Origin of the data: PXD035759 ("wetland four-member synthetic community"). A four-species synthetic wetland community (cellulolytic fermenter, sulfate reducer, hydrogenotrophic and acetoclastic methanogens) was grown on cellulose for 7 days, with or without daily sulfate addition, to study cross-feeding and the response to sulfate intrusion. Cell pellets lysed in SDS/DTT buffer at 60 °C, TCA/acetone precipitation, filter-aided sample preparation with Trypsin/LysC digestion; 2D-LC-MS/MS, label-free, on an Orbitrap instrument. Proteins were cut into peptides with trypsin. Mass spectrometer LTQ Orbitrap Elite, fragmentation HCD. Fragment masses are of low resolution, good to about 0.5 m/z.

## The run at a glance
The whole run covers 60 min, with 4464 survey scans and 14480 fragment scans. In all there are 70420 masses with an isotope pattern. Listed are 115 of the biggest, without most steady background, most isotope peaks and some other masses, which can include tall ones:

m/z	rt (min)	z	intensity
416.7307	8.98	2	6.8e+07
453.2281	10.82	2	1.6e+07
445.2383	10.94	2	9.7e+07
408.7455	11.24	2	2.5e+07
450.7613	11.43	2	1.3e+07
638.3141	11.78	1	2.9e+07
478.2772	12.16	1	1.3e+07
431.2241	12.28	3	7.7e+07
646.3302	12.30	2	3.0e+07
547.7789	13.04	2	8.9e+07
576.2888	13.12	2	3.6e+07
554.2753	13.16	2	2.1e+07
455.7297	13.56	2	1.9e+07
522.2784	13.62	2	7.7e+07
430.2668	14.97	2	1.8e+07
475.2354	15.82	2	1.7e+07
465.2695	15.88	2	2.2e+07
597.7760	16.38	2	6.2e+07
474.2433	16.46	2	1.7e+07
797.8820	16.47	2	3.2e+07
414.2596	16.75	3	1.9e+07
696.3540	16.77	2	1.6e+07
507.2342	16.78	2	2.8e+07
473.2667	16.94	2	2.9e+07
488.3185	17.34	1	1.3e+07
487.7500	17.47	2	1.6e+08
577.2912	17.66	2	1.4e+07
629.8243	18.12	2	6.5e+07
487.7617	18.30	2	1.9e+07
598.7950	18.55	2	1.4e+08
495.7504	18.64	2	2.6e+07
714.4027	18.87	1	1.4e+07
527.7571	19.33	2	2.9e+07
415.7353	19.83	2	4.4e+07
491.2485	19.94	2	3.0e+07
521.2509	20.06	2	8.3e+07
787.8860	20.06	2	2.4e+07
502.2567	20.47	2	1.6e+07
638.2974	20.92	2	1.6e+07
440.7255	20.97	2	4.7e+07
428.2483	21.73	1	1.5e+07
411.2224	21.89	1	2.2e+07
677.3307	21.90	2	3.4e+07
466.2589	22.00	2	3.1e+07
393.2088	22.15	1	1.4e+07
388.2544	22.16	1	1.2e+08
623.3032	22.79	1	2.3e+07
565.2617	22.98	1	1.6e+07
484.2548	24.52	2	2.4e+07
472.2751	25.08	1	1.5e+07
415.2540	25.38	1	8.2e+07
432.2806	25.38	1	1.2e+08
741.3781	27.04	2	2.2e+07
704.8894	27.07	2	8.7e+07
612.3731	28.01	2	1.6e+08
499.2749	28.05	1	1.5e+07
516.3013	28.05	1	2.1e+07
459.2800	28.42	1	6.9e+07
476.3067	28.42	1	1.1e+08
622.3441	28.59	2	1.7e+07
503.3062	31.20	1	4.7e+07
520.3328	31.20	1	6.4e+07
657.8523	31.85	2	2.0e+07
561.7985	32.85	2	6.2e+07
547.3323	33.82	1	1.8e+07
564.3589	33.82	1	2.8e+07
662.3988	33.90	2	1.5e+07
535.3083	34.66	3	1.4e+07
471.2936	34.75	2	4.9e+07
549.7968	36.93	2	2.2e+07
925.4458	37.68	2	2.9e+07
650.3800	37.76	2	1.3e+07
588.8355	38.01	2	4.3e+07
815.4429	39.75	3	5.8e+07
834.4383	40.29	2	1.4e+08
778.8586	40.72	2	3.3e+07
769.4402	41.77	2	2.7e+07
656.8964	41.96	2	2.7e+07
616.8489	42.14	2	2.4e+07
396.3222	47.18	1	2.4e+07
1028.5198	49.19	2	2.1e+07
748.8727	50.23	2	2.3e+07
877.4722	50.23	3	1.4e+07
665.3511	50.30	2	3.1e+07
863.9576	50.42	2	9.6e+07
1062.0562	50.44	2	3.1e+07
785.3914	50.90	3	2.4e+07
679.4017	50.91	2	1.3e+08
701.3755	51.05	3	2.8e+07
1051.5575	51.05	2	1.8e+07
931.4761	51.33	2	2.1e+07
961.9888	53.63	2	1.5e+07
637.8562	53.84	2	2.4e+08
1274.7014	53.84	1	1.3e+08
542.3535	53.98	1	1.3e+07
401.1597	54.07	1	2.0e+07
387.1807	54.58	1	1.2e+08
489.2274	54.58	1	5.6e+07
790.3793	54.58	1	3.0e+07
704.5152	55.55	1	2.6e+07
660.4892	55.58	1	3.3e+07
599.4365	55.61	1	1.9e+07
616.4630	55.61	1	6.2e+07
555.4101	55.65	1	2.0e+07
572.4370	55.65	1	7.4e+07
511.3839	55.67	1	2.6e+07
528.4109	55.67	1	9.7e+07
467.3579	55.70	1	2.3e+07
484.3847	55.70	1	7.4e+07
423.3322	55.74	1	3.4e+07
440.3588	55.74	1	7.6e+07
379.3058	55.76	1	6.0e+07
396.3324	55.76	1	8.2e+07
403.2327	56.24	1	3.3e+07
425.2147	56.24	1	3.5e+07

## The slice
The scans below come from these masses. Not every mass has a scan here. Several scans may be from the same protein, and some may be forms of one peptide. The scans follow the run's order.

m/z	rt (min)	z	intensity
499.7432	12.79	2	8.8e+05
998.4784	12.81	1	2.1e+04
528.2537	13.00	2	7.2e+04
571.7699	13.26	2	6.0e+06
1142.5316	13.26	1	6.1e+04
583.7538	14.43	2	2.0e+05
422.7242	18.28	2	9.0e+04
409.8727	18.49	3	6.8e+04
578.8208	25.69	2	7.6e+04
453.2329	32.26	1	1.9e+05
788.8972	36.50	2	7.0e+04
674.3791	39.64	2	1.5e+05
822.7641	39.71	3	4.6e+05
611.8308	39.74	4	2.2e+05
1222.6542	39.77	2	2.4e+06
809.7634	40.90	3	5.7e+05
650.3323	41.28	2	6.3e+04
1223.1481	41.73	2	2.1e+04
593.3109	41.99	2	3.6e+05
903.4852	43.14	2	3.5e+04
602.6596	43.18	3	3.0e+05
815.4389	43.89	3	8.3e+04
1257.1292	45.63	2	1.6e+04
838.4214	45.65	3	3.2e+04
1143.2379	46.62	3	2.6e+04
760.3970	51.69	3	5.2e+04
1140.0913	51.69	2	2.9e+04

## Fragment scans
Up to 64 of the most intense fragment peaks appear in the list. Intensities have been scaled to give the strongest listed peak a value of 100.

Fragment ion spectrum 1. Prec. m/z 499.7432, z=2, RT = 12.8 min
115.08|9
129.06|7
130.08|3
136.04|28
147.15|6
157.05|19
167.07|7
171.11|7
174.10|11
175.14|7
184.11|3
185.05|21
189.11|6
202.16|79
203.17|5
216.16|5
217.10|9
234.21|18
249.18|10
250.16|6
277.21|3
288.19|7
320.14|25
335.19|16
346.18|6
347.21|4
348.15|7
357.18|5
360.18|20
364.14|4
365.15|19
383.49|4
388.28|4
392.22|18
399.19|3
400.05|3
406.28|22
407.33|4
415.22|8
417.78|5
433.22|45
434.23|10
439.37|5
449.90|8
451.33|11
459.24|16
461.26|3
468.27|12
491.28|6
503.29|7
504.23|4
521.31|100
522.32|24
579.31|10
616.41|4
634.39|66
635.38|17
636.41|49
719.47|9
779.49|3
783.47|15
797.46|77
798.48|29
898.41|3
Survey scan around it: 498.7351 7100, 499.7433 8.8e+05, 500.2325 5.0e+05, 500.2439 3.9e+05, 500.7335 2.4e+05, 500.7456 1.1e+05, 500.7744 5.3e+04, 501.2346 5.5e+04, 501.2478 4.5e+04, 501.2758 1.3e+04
Sequence: SNYIDATSK [near certain]
From: Cellulosome anchoring protein cohesin region (Ccel_0728, B8I7V0)
Fragment assignments:
129.06  y1-H2O
136.04  imm Y
147.15  y1
174.10  a2
184.11  b2-H2O
185.05  b2-NH3
202.16  b2
216.16  y2-H2O
217.10  y2-NH3
234.21  y2
335.19  y3
348.15  b3-NH3
365.15  b3
388.28  y4-H2O
406.28  y4
407.33  y4 iso1
461.26  b4-NH3
503.29  y5-H2O
521.31  y5
522.32  y5 iso1
616.41  y6-H2O
634.39  y6
635.38  y6 iso1
779.49  y7-H2O
797.46  y7
798.48  y7 iso1

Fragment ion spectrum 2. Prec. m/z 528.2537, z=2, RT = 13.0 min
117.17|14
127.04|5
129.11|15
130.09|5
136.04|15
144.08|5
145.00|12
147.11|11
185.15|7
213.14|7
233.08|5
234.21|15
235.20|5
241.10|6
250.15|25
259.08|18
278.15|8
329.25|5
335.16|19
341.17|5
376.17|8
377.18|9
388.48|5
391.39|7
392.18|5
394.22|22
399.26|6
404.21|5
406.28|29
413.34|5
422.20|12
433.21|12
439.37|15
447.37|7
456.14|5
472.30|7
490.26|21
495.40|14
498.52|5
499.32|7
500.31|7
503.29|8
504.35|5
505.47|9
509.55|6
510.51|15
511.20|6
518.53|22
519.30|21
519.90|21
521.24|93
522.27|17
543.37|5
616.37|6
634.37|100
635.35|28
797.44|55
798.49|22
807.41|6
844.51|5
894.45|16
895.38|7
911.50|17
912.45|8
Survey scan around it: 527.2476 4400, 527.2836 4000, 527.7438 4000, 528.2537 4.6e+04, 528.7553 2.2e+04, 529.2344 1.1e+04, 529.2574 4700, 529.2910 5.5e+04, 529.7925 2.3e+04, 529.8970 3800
Relative to scan 1, the neutral mass is about 57.02 Da heavier. The peaks in common include that scan's y1, y2, y3, y4, y5, y6 and y7. Shifted by that mass: that scan's b2 to 259.08 (b3 here), b3 to 422.20 (b4 here).
Sequence: GSNYIDATSK [near certain]
From: Cellulosome anchoring protein cohesin region (Ccel_0728, B8I7V0)
Fragment assignments:
117.17  a2
127.04  b2-H2O
129.11  y1-H2O
136.04  imm Y
145.00  b2
147.11  y1
234.21  y2
241.10  b3-H2O
259.08  b3
335.16  y3
394.22  a4
399.26  y7++
404.21  b4-H2O
406.28  y4
422.20  b4
503.29  y5-H2O
521.24  y5
522.27  y5 iso1
616.37  y6-H2O
634.37  y6
635.35  y6 iso1
797.44  y7
798.49  y7 iso1
894.45  y8-NH3
895.38  y8-NH3 iso1
911.50  y8
912.45  y8 iso1

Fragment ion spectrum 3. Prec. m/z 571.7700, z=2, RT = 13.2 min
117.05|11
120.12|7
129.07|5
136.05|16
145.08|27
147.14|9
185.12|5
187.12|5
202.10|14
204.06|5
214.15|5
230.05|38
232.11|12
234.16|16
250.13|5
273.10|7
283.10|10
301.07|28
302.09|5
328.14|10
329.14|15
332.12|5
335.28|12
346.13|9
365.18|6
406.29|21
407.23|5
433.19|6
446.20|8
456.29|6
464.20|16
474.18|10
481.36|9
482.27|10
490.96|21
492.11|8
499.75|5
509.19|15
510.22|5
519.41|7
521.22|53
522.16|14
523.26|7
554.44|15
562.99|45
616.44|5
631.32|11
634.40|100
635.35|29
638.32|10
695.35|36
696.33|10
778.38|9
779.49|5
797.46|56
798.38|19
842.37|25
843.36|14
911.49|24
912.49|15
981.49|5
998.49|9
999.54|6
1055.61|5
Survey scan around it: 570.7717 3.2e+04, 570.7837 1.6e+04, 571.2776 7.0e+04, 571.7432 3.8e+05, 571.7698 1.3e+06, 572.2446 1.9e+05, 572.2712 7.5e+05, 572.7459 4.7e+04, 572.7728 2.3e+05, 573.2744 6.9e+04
Relative to scan 2, this peptide measures about 87.03 Da heavier. The peaks in common include that scan's y1, y2, y3, y4, y5, y6, y7 and y8. Moved by the same mass: scan 2's b2 to 232.11 (b3 here), b3 to 346.13 (b4 here), b4 to 509.19 (b5 here).
Sequence: SGSNYIDATSK [near certain]
From: Cellulosome anchoring protein cohesin region (Ccel_0728, B8I7V0)
Fragment assignments:
117.05  a2
129.07  y1-H2O
136.05  imm Y
145.08  b2
147.14  y1
204.06  a3
214.15  b3-H2O
232.11  b3
234.16  y2
328.14  b4-H2O
329.14  b4-NH3
335.28  y3
346.13  b4
406.29  y4
407.23  y4 iso1
456.29  y8++
490.96  y9-H2O++
499.75  y9++
509.19  b5
510.22  b5 iso1
519.41  y10-H2O++
521.22  y5
522.16  y5 iso1
562.99  precursor-H2O++
616.44  y6-H2O
634.40  y6
635.35  y6 iso1
797.46  y7
798.38  y7 iso1
911.49  y8
912.49  y8 iso1
981.49  y9-NH3
998.49  y9
999.54  y9 iso1
1055.61  y10

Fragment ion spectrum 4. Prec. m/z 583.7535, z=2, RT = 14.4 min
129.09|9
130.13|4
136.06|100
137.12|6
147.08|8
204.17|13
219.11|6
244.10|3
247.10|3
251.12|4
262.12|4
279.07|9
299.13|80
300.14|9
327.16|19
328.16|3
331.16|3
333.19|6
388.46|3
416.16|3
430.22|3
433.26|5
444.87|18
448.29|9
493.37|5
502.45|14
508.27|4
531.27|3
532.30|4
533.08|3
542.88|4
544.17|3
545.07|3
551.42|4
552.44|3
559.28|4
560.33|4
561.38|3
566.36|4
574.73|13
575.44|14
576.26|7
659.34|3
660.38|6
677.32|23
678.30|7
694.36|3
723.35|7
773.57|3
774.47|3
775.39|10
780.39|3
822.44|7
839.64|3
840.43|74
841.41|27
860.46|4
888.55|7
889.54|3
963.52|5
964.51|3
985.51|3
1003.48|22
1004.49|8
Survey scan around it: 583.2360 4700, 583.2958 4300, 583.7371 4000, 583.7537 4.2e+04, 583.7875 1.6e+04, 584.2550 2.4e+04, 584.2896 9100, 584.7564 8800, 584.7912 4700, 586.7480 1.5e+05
Sequence: YYYTQDADK [near certain]
From: Cellulosome anchoring protein cohesin region (Ccel_0728, B8I7V0)
Fragment assignments:
129.09  y1-H2O
147.08  y1
244.10  y2-H2O
262.12  y2
299.13  a2
327.16  b2
333.19  y3
430.22  y4-H2O
448.29  y4
502.45  y8++
559.28  y5-NH3
574.73  precursor-H2O++
659.34  y6-H2O
660.38  y6-NH3
677.32  y6
678.30  y6 iso1
822.44  y7-H2O
840.43  y7
841.41  y7 iso1
985.51  y8-H2O
1003.48  y8
1004.49  y8 iso1

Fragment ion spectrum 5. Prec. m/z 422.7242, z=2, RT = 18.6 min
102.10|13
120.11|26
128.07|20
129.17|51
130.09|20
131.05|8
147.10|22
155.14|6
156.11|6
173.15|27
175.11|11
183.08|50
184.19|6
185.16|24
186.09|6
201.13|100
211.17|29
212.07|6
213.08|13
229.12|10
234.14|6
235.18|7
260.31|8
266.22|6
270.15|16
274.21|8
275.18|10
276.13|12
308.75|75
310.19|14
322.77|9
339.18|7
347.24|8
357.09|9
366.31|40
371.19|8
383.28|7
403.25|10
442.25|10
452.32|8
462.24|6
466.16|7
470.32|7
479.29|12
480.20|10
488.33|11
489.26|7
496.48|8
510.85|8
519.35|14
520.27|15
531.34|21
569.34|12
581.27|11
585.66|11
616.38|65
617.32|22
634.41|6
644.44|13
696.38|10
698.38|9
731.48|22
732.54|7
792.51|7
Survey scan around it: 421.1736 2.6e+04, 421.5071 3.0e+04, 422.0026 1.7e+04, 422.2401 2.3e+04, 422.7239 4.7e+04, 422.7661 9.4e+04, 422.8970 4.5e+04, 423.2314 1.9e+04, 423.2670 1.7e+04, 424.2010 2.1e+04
Sequence: DIPGDSLK [near certain]
From: Cellulosome anchoring protein cohesin region (Ccel_0728, B8I7V0)
Fragment assignments:
129.17  y1-H2O
147.10  y1
201.13  a2
211.17  b2-H2O
229.12  b2
260.31  y2
308.75  y6++
347.24  y3
383.28  b4
462.24  y4
470.32  a5
519.35  y5
616.38  y6
617.32  y6 iso1
698.38  b7

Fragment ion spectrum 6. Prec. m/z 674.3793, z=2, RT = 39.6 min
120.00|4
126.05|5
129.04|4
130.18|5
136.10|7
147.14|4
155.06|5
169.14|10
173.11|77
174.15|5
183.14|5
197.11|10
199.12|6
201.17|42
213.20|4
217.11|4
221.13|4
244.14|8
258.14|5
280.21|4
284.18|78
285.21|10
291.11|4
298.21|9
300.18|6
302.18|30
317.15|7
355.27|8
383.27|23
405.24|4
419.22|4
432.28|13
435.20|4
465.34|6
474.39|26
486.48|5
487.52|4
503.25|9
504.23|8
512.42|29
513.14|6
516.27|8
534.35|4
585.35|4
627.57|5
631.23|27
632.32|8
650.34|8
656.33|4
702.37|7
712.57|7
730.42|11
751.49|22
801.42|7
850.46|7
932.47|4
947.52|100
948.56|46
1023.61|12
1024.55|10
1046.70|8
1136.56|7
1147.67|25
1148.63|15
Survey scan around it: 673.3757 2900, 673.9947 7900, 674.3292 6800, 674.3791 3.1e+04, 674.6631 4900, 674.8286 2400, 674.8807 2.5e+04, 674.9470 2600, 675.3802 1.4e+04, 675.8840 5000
Sequence: TVTVPVTFADVAK [near certain]
From: Cellulosome anchoring protein cohesin region (Ccel_0728, B8I7V0)
Fragment assignments:
120.00  imm F
129.04  y1-H2O
130.18  y1-NH3
147.14  y1
173.11  a2
183.14  b2-H2O
201.17  b2
284.18  b3-H2O
300.18  y3-NH3
302.18  b3
317.15  y3
383.27  b4-H2O
432.28  y4
474.39  y9++
503.25  y5
650.34  y6
751.49  y7
850.46  y8
947.52  y9
948.56  y9 iso1
1046.70  y10
1147.67  y11
1148.63  y11 iso1

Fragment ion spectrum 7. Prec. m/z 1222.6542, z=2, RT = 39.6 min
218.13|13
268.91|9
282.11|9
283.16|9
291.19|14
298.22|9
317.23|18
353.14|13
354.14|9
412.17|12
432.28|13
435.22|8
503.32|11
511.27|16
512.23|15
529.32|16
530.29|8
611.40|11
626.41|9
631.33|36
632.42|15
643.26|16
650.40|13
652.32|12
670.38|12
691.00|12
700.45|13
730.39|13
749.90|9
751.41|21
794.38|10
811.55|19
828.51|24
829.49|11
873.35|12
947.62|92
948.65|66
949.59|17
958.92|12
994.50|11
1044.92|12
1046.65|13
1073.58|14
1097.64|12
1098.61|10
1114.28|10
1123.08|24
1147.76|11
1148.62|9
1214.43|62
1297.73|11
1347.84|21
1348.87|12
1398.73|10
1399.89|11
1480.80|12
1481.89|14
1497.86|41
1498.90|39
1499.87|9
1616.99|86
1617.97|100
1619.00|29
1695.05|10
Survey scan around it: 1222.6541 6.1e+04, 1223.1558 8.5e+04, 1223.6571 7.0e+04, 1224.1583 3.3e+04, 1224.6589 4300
Against scan 6, the neutral mass is about 1096.55 Da heavier. Shared peaks include that scan's y3, y4, y5, y6, y7, y9, y10 and y11. Moved by the same mass: scan 6's b2 to 1297.73 (b14 here), b3 to 1398.73 (b15 here).
Sequence: VTVGTANGKPGDTVTVPVTFADVAK [near certain]
From: Cellulosome anchoring protein cohesin region (Ccel_0728, B8I7V0)
Fragment assignments:
218.13  y2
317.23  y3
432.28  y4
503.32  y5
511.27  b6-H2O
529.32  b6
626.41  b7-NH3
643.26  b7
650.40  y6
700.45  b8
751.41  y7
811.55  b9-NH3
828.51  b9
829.49  b9 iso1
947.62  y9
948.65  y9 iso1
1046.65  y10
1097.64  b12
1098.61  b12 iso1
1147.76  y11
1148.62  y11 iso1
1297.73  b14
1347.84  y13
1348.87  y13 iso1
1398.73  b15
1399.89  b15 iso1
1480.80  b16-NH3
1481.89  b16-NH3 iso1
1497.86  b16
1498.90  b16 iso1
1616.99  y16
1617.97  y16 iso1

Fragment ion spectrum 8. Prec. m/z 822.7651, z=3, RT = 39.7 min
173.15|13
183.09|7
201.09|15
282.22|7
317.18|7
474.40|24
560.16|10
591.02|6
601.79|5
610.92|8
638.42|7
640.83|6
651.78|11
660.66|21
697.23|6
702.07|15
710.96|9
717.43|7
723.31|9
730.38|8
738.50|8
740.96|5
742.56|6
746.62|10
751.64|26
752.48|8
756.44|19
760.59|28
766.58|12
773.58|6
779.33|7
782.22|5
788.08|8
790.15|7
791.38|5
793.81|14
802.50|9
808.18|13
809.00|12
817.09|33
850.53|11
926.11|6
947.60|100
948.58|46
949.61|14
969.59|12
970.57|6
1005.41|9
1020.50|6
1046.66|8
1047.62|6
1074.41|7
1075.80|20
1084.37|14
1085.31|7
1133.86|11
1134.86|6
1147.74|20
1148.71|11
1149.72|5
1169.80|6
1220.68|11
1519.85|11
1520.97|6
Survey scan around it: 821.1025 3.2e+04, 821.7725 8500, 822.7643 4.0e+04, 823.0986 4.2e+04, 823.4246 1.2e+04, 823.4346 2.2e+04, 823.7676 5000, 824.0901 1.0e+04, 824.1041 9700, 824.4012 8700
Compared with scan 7, the neutral mass is about 21.98 Da heavier. Shared peaks include that scan's y3, y9, y10 and y11. Shifted by that mass: scan 7's b16 to 1519.85.
Sequence: VTVGTANGKPGDTVTVPVTFADVAK with a sodium ion in place of a proton (+21.982 Da); the site is not settled [very likely]
From: Cellulosome anchoring protein cohesin region (Ccel_0728, B8I7V0)
Fragment assignments:
173.15  a2
183.09  b2-H2O
282.22  b3-H2O
317.18  y3
474.40  y9++
560.16  b12++
601.79  b13-H2O++
610.92  b13++
660.66  b14++
702.07  b15-H2O++
710.96  b15++
723.31  y22+++
751.64  b16-H2O++ or y7
756.44  y23+++
760.59  b16++
790.15  y24+++
817.09  precursor-H2O+++
850.53  y8
947.60  y9
948.58  y9 iso1
969.59  y19++
1005.41  y20++
1046.66  y10
1047.62  y10 iso1
1075.80  b22++
1084.37  y22++
1133.86  y23++
1147.74  y11
1148.71  y11 iso1
1220.68  b13
1519.85  b16
1520.97  b16 iso1

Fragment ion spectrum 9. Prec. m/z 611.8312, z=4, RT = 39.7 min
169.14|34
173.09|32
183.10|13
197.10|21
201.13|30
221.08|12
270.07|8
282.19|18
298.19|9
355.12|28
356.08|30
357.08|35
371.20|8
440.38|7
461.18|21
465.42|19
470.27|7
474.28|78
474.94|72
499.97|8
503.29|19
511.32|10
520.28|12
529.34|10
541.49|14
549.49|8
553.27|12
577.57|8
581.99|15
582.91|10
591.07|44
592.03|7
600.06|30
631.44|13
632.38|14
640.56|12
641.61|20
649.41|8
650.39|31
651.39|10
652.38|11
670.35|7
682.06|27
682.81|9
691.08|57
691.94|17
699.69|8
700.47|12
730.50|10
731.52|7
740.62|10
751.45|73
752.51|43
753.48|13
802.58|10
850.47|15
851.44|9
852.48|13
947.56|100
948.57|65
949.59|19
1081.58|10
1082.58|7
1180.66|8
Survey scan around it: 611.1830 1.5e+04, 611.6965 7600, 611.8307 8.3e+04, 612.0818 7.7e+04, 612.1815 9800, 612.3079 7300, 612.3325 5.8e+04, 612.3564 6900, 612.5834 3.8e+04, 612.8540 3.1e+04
The same neutral mass as scan 7, in a different charge state and at about the same time. Shared peaks include that scan's b6, y5, y6, y7 and y9.
Sequence: VTVGTANGKPGDTVTVPVTFADVAK [near certain]
From: Cellulosome anchoring protein cohesin region (Ccel_0728, B8I7V0)
Fragment assignments:
173.09  a2
183.10  b2-H2O
201.13  b2
282.19  b3-H2O
357.08  b4
440.38  b5-H2O
474.28  y9++
503.29  y5
511.32  b6-H2O
529.34  b6
549.49  b12++
591.07  b13-H2O++
600.06  b13++
632.38  y6-H2O
640.56  b14-H2O++
649.41  b14++
650.39  y6
651.39  y6 iso1
699.69  b15++
740.62  b16-H2O++
751.45  y7
752.51  y7 iso1
850.47  y8
851.44  y8 iso1
947.56  y9
948.57  y9 iso1
1180.66  b13-H2O

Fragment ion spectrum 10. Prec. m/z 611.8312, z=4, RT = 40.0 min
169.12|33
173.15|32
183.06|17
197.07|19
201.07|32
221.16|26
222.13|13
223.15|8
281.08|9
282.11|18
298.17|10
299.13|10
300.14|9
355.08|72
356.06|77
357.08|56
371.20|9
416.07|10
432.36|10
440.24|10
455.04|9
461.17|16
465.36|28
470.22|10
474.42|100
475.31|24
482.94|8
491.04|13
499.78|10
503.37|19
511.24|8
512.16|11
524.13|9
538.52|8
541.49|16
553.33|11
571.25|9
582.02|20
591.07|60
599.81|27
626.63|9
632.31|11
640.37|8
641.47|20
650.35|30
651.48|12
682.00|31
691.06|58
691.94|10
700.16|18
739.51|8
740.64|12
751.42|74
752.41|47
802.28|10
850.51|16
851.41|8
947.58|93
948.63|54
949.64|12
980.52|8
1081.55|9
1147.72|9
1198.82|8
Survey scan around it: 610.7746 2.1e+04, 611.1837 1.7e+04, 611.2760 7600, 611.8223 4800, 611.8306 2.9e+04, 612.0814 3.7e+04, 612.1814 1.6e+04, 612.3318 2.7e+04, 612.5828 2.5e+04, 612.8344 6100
The same precursor as scan 9 and at about the same time. The peaks in common include that scan's b2, b13++, y5, y6, y7, y8, y9 and y9++.
Sequence: VTVGTANGKPGDTVTVPVTFADVAK [near certain]
From: Cellulosome anchoring protein cohesin region (Ccel_0728, B8I7V0)
Fragment assignments:
173.15  a2
183.06  b2-H2O
201.07  b2
282.11  b3-H2O
432.36  y4
440.24  b5-H2O
474.42  y9++
503.37  y5
511.24  b6-H2O
591.07  b13-H2O++
599.81  b13++
632.31  y6-H2O
640.37  b14-H2O++
650.35  y6
651.48  y6 iso1
700.16  b15++ or b8
740.64  b16-H2O++
751.42  y7
752.41  y7 iso1
850.51  y8
851.41  y8 iso1
947.58  y9
948.63  y9 iso1
1147.72  y11

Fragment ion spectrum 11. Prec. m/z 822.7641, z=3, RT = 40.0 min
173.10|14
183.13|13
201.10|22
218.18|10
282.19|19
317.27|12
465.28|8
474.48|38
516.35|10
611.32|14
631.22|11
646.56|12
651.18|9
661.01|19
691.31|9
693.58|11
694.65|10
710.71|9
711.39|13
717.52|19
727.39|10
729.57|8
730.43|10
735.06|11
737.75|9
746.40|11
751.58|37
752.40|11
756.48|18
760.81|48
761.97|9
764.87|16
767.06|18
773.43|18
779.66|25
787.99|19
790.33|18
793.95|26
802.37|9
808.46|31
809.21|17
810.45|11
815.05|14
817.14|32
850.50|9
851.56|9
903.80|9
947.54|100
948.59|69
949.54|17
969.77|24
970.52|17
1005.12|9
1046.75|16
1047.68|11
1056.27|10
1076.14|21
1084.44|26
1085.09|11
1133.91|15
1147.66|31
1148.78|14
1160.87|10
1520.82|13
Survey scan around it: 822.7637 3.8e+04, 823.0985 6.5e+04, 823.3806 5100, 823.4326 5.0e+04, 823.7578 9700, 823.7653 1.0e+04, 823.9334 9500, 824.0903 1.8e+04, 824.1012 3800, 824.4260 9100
Same precursor as scan 8 and at about the same time. Shared peaks include scan 8's y9, y9++, y11, y19++, y20++, y22++, y23++ and y23+++.
Sequence: VTVGTANGKPGDTVTVPVTFADVAK, carrying a sodium ion in place of a proton (+21.982 Da) at an undetermined site [very likely]
From: Cellulosome anchoring protein cohesin region (Ccel_0728, B8I7V0)
Fragment assignments:
173.10  a2
183.13  b2-H2O
201.10  b2
218.18  y2
282.19  b3-H2O
317.27  y3
474.48  y9++
751.58  y7
752.40  y7 iso1
756.48  y23+++
760.81  b16++
808.46  b17++
817.14  precursor-H2O+++
850.50  y8
947.54  y9
948.59  y9 iso1
969.77  y19++
1005.12  y20++
1046.75  y10 or y21-H2O++
1084.44  y22++
1133.91  y23++
1147.66  y11
1148.78  y11 iso1
1160.87  b24++

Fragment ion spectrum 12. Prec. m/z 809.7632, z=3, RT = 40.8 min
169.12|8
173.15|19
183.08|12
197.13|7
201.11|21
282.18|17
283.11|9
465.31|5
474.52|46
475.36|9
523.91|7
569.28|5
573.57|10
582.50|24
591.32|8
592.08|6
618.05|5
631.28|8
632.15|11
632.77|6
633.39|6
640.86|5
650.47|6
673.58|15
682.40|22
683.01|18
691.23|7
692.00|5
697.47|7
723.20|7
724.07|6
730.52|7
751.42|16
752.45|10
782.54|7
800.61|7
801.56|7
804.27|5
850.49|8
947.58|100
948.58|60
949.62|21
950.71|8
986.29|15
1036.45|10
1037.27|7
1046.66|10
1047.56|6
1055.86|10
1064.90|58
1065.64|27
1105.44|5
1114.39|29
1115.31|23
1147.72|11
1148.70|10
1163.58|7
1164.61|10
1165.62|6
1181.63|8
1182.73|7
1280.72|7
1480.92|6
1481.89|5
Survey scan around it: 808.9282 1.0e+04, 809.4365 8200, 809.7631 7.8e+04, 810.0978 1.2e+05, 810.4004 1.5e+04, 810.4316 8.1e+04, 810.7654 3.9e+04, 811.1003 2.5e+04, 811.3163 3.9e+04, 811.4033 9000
Relative to scan 7, this peptide measures about 17.03 Da lighter. The peaks in common include that scan's y6, y7, y9, y10 and y11. Shifted by that mass: that scan's b14 to 1280.72, b16 to 1480.92.
Sequence: VTVGTAN(-nh3)GKPGDTVTVPVTFADVAK [toss-up]
From: Cellulosome anchoring protein cohesin region (Ccel_0728, B8I7V0), if the peptide is right
Fragment assignments:
173.15  a2
183.08  b2-H2O
201.11  b2
282.18  b3-H2O
474.52  y9++
523.91  y10++
582.50  b13-H2O++ or y17+++
591.32  b13++
640.86  b14++
650.47  y6
682.40  b15-H2O++
751.42  y7
752.45  y7 iso1
850.49  y8
947.58  y9
948.58  y9 iso1
1036.45  y21++
1046.66  y10
1047.56  y10 iso1
1055.86  y22-H2O++ or b22++
1064.90  y22++
1114.39  y23++
1147.72  y11
1163.58  b13-H2O
1164.61  y24++ or b13-NH3
1181.63  b13
1280.72  b14
1480.92  b16
1481.89  b16 iso1

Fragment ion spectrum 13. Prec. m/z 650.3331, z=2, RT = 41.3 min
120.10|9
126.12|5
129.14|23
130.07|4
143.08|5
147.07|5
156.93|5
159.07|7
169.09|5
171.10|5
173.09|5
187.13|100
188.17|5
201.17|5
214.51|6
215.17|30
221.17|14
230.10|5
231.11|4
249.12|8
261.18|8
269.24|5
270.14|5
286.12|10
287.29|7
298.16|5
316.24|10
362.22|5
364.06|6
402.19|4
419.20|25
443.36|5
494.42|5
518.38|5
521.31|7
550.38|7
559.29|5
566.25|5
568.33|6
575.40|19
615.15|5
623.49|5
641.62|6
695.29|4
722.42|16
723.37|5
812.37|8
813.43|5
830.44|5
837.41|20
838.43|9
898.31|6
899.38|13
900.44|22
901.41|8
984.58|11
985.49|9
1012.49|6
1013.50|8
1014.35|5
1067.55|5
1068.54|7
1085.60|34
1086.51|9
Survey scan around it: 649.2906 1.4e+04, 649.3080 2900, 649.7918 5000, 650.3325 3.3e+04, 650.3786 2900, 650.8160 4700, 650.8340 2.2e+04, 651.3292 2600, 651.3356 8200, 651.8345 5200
Sequence: TLTFDFGVGTKN [near certain]
From: Cellulosome anchoring protein cohesin region (Ccel_0728, B8I7V0)
Fragment assignments:
120.10  imm F
187.13  a2
215.17  b2
261.18  y2
298.16  b3-H2O
316.24  b3
362.22  y3
402.19  y4-NH3
419.20  y4 or y8++
518.38  y5
550.38  a5
575.40  y6
722.42  y7
723.37  y7 iso1
837.41  y8
838.43  y8 iso1
984.58  y9
1067.55  y10-H2O
1068.54  y10-NH3
1085.60  y10
1086.51  y10 iso1

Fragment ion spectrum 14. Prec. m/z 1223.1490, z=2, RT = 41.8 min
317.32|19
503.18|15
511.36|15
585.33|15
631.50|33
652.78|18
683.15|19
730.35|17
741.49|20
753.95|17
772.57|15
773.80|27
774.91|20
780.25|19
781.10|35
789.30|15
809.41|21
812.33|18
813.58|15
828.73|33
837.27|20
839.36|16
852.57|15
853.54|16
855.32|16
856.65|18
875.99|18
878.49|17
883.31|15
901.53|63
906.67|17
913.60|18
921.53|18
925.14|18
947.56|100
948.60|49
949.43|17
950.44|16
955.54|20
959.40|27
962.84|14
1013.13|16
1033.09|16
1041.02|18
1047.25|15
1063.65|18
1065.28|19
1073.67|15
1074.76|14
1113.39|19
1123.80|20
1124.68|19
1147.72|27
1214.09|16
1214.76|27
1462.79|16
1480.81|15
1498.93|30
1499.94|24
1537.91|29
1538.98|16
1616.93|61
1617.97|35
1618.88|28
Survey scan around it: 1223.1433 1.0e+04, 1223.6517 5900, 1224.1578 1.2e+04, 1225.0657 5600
Compared with scan 7, this peptide measures about 0.99 Da heavier. The peaks in common include that scan's y3, y9, y11 and y16.
Sequence: VTVGTAN(deam)GKPGDTVTVPVTFADVAK [toss-up]
From: Cellulosome anchoring protein cohesin region (Ccel_0728, B8I7V0), if the peptide is right
Fragment assignments:
317.32  y3
511.36  b6-H2O
901.53  y18++
947.56  y9
948.60  y9 iso1
955.54  a11
1073.67  y22++
1147.72  y11
1214.09  precursor-H2O++
1462.79  y14
1480.81  b16-H2O
1498.93  b16
1499.94  b16 iso1
1616.93  y16
1617.97  y16 iso1

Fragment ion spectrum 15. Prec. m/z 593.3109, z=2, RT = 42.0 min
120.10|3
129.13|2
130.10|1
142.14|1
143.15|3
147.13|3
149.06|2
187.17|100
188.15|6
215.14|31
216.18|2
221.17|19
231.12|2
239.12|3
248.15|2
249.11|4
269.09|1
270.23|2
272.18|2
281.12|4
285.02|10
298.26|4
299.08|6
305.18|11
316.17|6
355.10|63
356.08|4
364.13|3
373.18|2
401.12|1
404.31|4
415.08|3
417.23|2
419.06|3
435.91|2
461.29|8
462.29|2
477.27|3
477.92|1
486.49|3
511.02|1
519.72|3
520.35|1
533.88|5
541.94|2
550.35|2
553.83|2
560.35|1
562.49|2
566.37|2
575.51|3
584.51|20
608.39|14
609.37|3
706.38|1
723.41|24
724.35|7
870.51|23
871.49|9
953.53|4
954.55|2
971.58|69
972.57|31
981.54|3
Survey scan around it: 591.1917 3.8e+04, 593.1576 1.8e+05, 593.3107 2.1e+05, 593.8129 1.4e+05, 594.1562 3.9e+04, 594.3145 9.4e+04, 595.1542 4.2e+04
Relative to scan 13, the neutral mass is about 114.04 Da lighter. Shared peaks include that scan's b2 and b3. Moved by the same mass: scan 13's y2 to 147.13 (y1 here), y5 to 404.31 (y4 here), y6 to 461.29 (y5 here), y7 to 608.39 (y6 here), y8 to 723.41 (y7 here).
Sequence: TLTFDFGVGTK [near certain]
From: Cellulosome anchoring protein cohesin region (Ccel_0728, B8I7V0)
Fragment assignments:
120.10  imm F
129.13  y1-H2O
147.13  y1
187.17  a2
215.14  b2
298.26  b3-H2O
305.18  y3
316.17  b3
404.31  y4
461.29  y5
462.29  y5 iso1
486.49  y9++
584.51  precursor-H2O++
608.39  y6
609.37  y6 iso1
723.41  y7
724.35  y7 iso1
870.51  y8
871.49  y8 iso1
953.53  y9-H2O
971.58  y9
972.57  y9 iso1

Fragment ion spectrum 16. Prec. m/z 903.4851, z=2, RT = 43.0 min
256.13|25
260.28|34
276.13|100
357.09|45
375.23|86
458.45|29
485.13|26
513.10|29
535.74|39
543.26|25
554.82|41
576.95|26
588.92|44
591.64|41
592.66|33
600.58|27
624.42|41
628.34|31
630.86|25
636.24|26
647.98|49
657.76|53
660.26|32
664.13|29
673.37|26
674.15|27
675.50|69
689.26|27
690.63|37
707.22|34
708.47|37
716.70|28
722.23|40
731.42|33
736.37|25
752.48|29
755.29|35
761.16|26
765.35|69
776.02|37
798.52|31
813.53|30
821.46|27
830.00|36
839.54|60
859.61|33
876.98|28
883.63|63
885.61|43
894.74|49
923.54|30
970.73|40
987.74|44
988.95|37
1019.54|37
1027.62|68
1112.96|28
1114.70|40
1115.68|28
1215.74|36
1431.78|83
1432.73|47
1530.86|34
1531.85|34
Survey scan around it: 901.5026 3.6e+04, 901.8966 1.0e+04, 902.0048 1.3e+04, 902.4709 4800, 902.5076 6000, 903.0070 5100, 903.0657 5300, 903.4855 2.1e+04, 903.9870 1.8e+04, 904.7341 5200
Sequence: FKVTN(deam)TSGSPINLADLK [near certain]
From: Cellulosome anchoring protein cohesin region (Ccel_0728, B8I7V0)
Fragment assignments:
260.28  y2
276.13  b2
375.23  y3 or b3
458.45  b4-H2O
673.37  y6
716.70  y14++ or b14++
830.00  y16++
883.63  y8
894.74  precursor-H2O++
923.54  b9
970.73  y9
1027.62  y10
1114.70  y11
1115.68  y11 iso1
1215.74  y12
1431.78  y14
1432.73  y14 iso1
1530.86  y15
1531.85  y15 iso1

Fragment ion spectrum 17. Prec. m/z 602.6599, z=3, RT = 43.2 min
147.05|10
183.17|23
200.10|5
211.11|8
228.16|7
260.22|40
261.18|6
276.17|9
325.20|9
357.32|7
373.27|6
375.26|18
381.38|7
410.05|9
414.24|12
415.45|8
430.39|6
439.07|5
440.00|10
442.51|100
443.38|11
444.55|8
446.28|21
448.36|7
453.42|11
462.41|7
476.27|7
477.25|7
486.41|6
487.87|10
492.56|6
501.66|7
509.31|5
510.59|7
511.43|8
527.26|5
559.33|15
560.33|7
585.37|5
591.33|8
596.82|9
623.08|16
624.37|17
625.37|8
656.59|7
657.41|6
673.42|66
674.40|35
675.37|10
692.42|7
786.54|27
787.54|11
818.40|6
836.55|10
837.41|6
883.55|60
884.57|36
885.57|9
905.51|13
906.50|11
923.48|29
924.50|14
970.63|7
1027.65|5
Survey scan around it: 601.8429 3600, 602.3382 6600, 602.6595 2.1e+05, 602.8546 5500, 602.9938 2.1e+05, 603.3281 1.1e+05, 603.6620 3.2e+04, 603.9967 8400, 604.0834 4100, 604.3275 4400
Same neutral mass as scan 16, at another charge and at about the same time. Shared peaks include that scan's b2, b9, y2, y6, y8, y9 and y10.
Sequence: FKVTN(deam)TSGSPINLADLK [very likely]
From: Cellulosome anchoring protein cohesin region (Ccel_0728, B8I7V0)
Fragment assignments:
147.05  y1
260.22  y2
276.17  b2
375.26  y3 or b3
442.51  y8++
446.28  y4
448.36  a4
453.42  b9-H2O++
462.41  b9++
476.27  b4
559.33  y5
560.33  y5 iso1
591.33  b5
596.82  precursor-H2O+++
624.37  b12++
673.42  y6
674.40  y6 iso1
692.42  b6
786.54  y7
787.54  y7 iso1
818.40  b8-H2O
836.55  b8
837.41  b8 iso1
883.55  y8
884.57  y8 iso1
923.48  b9
924.50  b9 iso1
970.63  y9
1027.65  y10

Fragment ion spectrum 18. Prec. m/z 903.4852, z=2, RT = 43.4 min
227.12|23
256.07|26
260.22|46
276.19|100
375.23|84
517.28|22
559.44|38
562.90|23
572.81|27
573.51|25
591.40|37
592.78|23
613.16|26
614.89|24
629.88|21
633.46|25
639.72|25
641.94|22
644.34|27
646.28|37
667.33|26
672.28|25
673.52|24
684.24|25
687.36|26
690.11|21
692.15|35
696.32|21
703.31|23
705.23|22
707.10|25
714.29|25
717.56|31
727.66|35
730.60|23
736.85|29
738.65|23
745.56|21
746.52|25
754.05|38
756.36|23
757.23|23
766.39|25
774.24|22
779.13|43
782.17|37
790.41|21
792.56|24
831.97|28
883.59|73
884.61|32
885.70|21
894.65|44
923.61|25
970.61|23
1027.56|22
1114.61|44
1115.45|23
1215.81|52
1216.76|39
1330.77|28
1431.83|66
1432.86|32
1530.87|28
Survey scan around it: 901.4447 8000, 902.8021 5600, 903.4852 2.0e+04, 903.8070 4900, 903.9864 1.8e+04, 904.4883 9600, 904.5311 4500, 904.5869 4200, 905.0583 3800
The same precursor as scan 16 and at about the same time. Shared peaks include that scan's y2, y8, y9, y10, y11, y12, y14 and y15.
Sequence: FKVTN(deam)TSGSPINLADLK [near certain]
From: Cellulosome anchoring protein cohesin region (Ccel_0728, B8I7V0)
Fragment assignments:
260.22  y2
276.19  b2
375.23  y3 or b3
559.44  y5
573.51  b5-H2O
591.40  b5
883.59  y8
884.61  y8 iso1
894.65  precursor-H2O++
923.61  b9
970.61  y9
1027.56  y10
1114.61  y11
1115.45  y11 iso1
1215.81  y12
1216.76  y12 iso1
1330.77  y13
1431.83  y14
1432.86  y14 iso1
1530.87  y15

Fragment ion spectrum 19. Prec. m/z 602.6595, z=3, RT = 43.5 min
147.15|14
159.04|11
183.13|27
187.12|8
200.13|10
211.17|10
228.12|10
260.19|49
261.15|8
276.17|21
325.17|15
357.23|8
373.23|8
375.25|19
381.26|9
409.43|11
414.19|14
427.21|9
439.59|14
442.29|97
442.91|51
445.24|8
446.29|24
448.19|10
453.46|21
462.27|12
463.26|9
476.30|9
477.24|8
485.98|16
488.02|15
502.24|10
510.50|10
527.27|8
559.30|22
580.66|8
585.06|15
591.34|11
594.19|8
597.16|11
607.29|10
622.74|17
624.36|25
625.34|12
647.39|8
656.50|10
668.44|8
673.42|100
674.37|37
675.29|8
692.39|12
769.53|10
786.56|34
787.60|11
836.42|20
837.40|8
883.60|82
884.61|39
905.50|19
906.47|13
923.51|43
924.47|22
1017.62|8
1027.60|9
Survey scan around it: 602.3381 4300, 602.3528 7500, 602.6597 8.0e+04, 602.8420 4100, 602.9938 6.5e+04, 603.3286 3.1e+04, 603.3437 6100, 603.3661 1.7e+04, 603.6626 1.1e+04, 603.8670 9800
The same neutral mass as scan 18, in a different charge state and at about the same time. Recurring here: that scan's b2, b5, b9, y2, y5, y8 and y10.
Sequence: FKVTN(deam)TSGSPINLADLK [very likely]
From: Cellulosome anchoring protein cohesin region (Ccel_0728, B8I7V0)
Fragment assignments:
147.15  y1
260.19  y2
276.17  b2
375.25  y3 or b3
442.29  y8++
446.29  y4
462.27  b9++
476.30  b4
485.98  y9++
559.30  y5
591.34  b5
624.36  b12++
673.42  y6
674.37  y6 iso1
692.39  b6
786.56  y7
787.60  y7 iso1
836.42  b8
837.40  b8 iso1
883.60  y8
884.61  y8 iso1
905.50  b9-H2O
906.47  b9-H2O iso1
923.51  b9
924.47  b9 iso1
1027.60  y10

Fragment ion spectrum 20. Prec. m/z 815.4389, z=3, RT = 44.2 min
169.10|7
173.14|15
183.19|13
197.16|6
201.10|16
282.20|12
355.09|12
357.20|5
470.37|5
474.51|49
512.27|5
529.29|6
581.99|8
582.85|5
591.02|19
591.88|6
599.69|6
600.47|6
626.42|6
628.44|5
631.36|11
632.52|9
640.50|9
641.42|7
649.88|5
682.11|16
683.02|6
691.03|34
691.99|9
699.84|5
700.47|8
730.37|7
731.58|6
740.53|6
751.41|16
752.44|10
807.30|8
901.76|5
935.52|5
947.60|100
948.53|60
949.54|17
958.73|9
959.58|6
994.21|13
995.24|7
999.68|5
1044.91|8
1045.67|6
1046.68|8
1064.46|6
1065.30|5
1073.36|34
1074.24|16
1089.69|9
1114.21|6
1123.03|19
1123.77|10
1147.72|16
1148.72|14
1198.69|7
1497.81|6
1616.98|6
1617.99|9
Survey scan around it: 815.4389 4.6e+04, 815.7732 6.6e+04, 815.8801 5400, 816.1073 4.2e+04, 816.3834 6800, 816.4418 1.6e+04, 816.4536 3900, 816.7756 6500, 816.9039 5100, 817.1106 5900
Same neutral mass as scan 9, in a different charge state, but 5 min later. Recurring here: that scan's b2, b4, b6, b15++, y7, y9 and y9++.
Sequence: VTVGTANGKPGDTVTVPVTFADVAK [near certain]
From: Cellulosome anchoring protein cohesin region (Ccel_0728, B8I7V0)
Fragment assignments:
173.14  a2
183.19  b2-H2O
201.10  b2
282.20  b3-H2O
357.20  b4
474.51  y9++
529.29  b6
591.02  b13-H2O++
626.42  b7-NH3
640.50  b14-H2O++
691.03  b15-H2O++ or y21-H2O+++
699.84  b15++
700.47  b8
740.53  b16-H2O++
751.41  y7
752.44  y7 iso1
901.76  y18++
947.60  y9
948.53  y9 iso1
958.73  y19++
994.21  y20++
1044.91  y21++
1046.68  y10
1073.36  y22++
1123.03  y23++
1147.72  y11
1148.72  y11 iso1
1198.69  b13
1497.81  b16
1616.98  y16

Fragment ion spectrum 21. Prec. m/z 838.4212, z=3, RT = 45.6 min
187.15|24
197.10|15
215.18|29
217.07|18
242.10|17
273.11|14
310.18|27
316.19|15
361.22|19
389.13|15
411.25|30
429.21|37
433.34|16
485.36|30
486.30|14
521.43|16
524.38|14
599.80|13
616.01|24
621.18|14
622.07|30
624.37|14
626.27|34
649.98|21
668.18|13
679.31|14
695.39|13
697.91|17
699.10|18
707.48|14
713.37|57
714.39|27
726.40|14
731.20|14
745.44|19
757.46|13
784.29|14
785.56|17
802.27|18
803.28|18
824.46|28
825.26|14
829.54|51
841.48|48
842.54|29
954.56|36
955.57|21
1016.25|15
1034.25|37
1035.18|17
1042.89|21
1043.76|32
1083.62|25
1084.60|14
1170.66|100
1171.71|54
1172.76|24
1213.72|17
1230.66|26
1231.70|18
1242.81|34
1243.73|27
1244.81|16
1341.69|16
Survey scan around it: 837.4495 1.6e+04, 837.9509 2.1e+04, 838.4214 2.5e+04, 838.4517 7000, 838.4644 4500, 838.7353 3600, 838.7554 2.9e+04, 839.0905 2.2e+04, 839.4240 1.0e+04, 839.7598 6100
Sequence: ITLTPNGNTFNGISELQSSQYTK [very likely]
From: Cellulosome anchoring protein cohesin region (Ccel_0728, B8I7V0)
Fragment assignments:
187.15  a2
215.18  b2
310.18  b3-H2O
411.25  y3
429.21  b4
616.01  b12++
626.27  y5
695.39  y6-H2O
713.37  y6
714.39  y6 iso1
824.46  y7-NH3
825.26  y7-NH3 iso1
841.48  y7
842.54  y7 iso1
954.56  y8
955.57  y8 iso1
1034.25  y19-H2O++
1042.89  y19++ or b20-H2O++
1083.62  y9
1084.60  y9 iso1
1170.66  y10
1171.71  y10 iso1
1230.66  b12
1231.70  b12 iso1

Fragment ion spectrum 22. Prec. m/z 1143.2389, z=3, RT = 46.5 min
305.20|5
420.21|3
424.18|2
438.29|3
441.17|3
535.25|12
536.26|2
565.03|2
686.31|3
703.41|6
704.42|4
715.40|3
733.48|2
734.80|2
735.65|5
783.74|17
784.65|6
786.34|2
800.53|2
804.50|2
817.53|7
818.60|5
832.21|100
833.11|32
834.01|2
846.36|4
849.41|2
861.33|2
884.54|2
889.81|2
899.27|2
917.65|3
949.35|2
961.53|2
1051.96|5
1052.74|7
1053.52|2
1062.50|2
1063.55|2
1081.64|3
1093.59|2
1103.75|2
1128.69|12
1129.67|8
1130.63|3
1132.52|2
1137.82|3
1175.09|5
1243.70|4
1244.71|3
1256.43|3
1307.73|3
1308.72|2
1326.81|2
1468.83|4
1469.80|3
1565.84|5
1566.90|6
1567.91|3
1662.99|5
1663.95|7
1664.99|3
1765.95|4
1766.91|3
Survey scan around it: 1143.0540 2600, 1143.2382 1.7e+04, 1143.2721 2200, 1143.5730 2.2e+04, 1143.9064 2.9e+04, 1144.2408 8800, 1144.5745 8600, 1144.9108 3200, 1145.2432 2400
Sequence: ISAFVGGTLAYGSTPDGGNPPPQDPTINPTSISAK [very likely]
From: Cellulosome anchoring protein cohesin region (Ccel_0728, B8I7V0)
Fragment assignments:
305.20  y3
565.03  y11++
703.41  y7
715.40  b8-H2O
733.48  b8
783.74  y15++
800.53  y8-NH3
817.53  y8
832.21  y16++
1128.69  y11
1129.67  y11 iso1
1243.70  y12
1244.71  y12 iso1
1307.73  b14-H2O
1308.72  b14-H2O iso1
1468.83  y14
1469.80  y14 iso1
1565.84  y15
1662.99  y16
1765.95  b19
1766.91  b19 iso1

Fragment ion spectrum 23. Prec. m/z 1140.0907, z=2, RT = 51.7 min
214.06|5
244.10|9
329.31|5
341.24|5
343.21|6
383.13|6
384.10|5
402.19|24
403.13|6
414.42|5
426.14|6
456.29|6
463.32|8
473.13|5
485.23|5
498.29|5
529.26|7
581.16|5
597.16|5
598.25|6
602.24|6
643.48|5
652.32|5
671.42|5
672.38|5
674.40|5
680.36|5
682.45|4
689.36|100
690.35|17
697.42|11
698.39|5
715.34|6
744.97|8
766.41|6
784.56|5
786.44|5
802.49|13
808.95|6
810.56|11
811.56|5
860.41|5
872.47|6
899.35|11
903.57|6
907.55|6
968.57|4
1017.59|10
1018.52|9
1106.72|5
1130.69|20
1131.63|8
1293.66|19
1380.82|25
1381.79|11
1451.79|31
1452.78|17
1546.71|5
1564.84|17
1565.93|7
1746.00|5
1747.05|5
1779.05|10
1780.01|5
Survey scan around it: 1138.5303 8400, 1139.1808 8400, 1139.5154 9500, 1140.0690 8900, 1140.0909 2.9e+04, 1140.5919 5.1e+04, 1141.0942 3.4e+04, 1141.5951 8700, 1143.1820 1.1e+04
Sequence: GTNEVTLLASYLNTLPENTTK [near certain]
From: Cellulosome anchoring protein cohesin region (Ccel_0728, B8I7V0)
Fragment assignments:
402.19  b4
403.13  b4 iso1
463.32  y4
602.24  b6
671.42  y6-H2O
689.36  y6
690.35  y6 iso1
697.42  b7-H2O
715.34  b7
784.56  y7-H2O
802.49  y7
810.56  b8-H2O
899.35  b9
903.57  y8
968.57  b10-H2O
1017.59  y9
1130.69  y10
1293.66  y11
1380.82  y12
1381.79  y12 iso1
1451.79  y13
1452.78  y13 iso1
1564.84  y14
1565.93  y14 iso1
1779.05  y16
1780.01  y16 iso1

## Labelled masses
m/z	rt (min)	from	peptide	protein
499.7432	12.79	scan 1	SNYIDATSK	Cellulosome anchoring protein cohesin region (B8I7V0)
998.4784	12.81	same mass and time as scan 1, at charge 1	SNYIDATSK	Cellulosome anchoring protein cohesin region (B8I7V0)
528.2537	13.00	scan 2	GSNYIDATSK	Cellulosome anchoring protein cohesin region (B8I7V0)
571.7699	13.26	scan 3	SGSNYIDATSK	Cellulosome anchoring protein cohesin region (B8I7V0)
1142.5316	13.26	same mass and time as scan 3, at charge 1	SGSNYIDATSK	Cellulosome anchoring protein cohesin region (B8I7V0)
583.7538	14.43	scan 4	YYYTQDADK	Cellulosome anchoring protein cohesin region (B8I7V0)
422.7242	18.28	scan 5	DIPGDSLK	Cellulosome anchoring protein cohesin region (B8I7V0)
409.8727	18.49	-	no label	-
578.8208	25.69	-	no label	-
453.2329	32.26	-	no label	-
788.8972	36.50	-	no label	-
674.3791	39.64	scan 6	TVTVPVTFADVAK	Cellulosome anchoring protein cohesin region (B8I7V0)
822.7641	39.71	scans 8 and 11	VTVGTANGKPGDTVTVPVTFADVAK + a sodium ion in place of a proton (+21.982 Da) (site open)	Cellulosome anchoring protein cohesin region (B8I7V0)
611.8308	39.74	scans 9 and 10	VTVGTANGKPGDTVTVPVTFADVAK	Cellulosome anchoring protein cohesin region (B8I7V0)
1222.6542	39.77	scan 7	VTVGTANGKPGDTVTVPVTFADVAK	Cellulosome anchoring protein cohesin region (B8I7V0)
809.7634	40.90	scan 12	VTVGTAN(-nh3)GKPGDTVTVPVTFADVAK (uncertain)	Cellulosome anchoring protein cohesin region (B8I7V0), if the peptide is right
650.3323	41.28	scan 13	TLTFDFGVGTKN	Cellulosome anchoring protein cohesin region (B8I7V0)
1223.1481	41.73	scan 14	VTVGTAN(deam)GKPGDTVTVPVTFADVAK (uncertain)	Cellulosome anchoring protein cohesin region (B8I7V0), if the peptide is right
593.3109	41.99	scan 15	TLTFDFGVGTK	Cellulosome anchoring protein cohesin region (B8I7V0)
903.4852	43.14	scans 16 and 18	FKVTN(deam)TSGSPINLADLK	Cellulosome anchoring protein cohesin region (B8I7V0)
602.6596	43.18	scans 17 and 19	FKVTN(deam)TSGSPINLADLK	Cellulosome anchoring protein cohesin region (B8I7V0)
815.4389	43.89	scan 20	VTVGTANGKPGDTVTVPVTFADVAK	Cellulosome anchoring protein cohesin region (B8I7V0)
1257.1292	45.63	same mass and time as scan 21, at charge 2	ITLTPNGNTFNGISELQSSQYTK	Cellulosome anchoring protein cohesin region (B8I7V0)
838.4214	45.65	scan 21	ITLTPNGNTFNGISELQSSQYTK	Cellulosome anchoring protein cohesin region (B8I7V0)
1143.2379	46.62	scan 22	ISAFVGGTLAYGSTPDGGNPPPQDPTINPTSISAK	Cellulosome anchoring protein cohesin region (B8I7V0)
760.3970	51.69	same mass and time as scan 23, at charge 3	GTNEVTLLASYLNTLPENTTK	Cellulosome anchoring protein cohesin region (B8I7V0)
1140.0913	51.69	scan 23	GTNEVTLLASYLNTLPENTTK	Cellulosome anchoring protein cohesin region (B8I7V0)

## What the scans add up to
- Scans 1, 2, 3, 4, 5, 6, 7, 8, 9, 10, 11, 13, 15, 16, 17, 18, 19, 20, 21, 22 and 23: 13 peptides of Cellulosome anchoring protein cohesin region (Ccel_0728, B8I7V0). These scans cover residues 53-69, 72-80, 93-103, 173-207, 216-271 and 282-314 of its 1546 residues. Scans 12 and 14 may belong here too.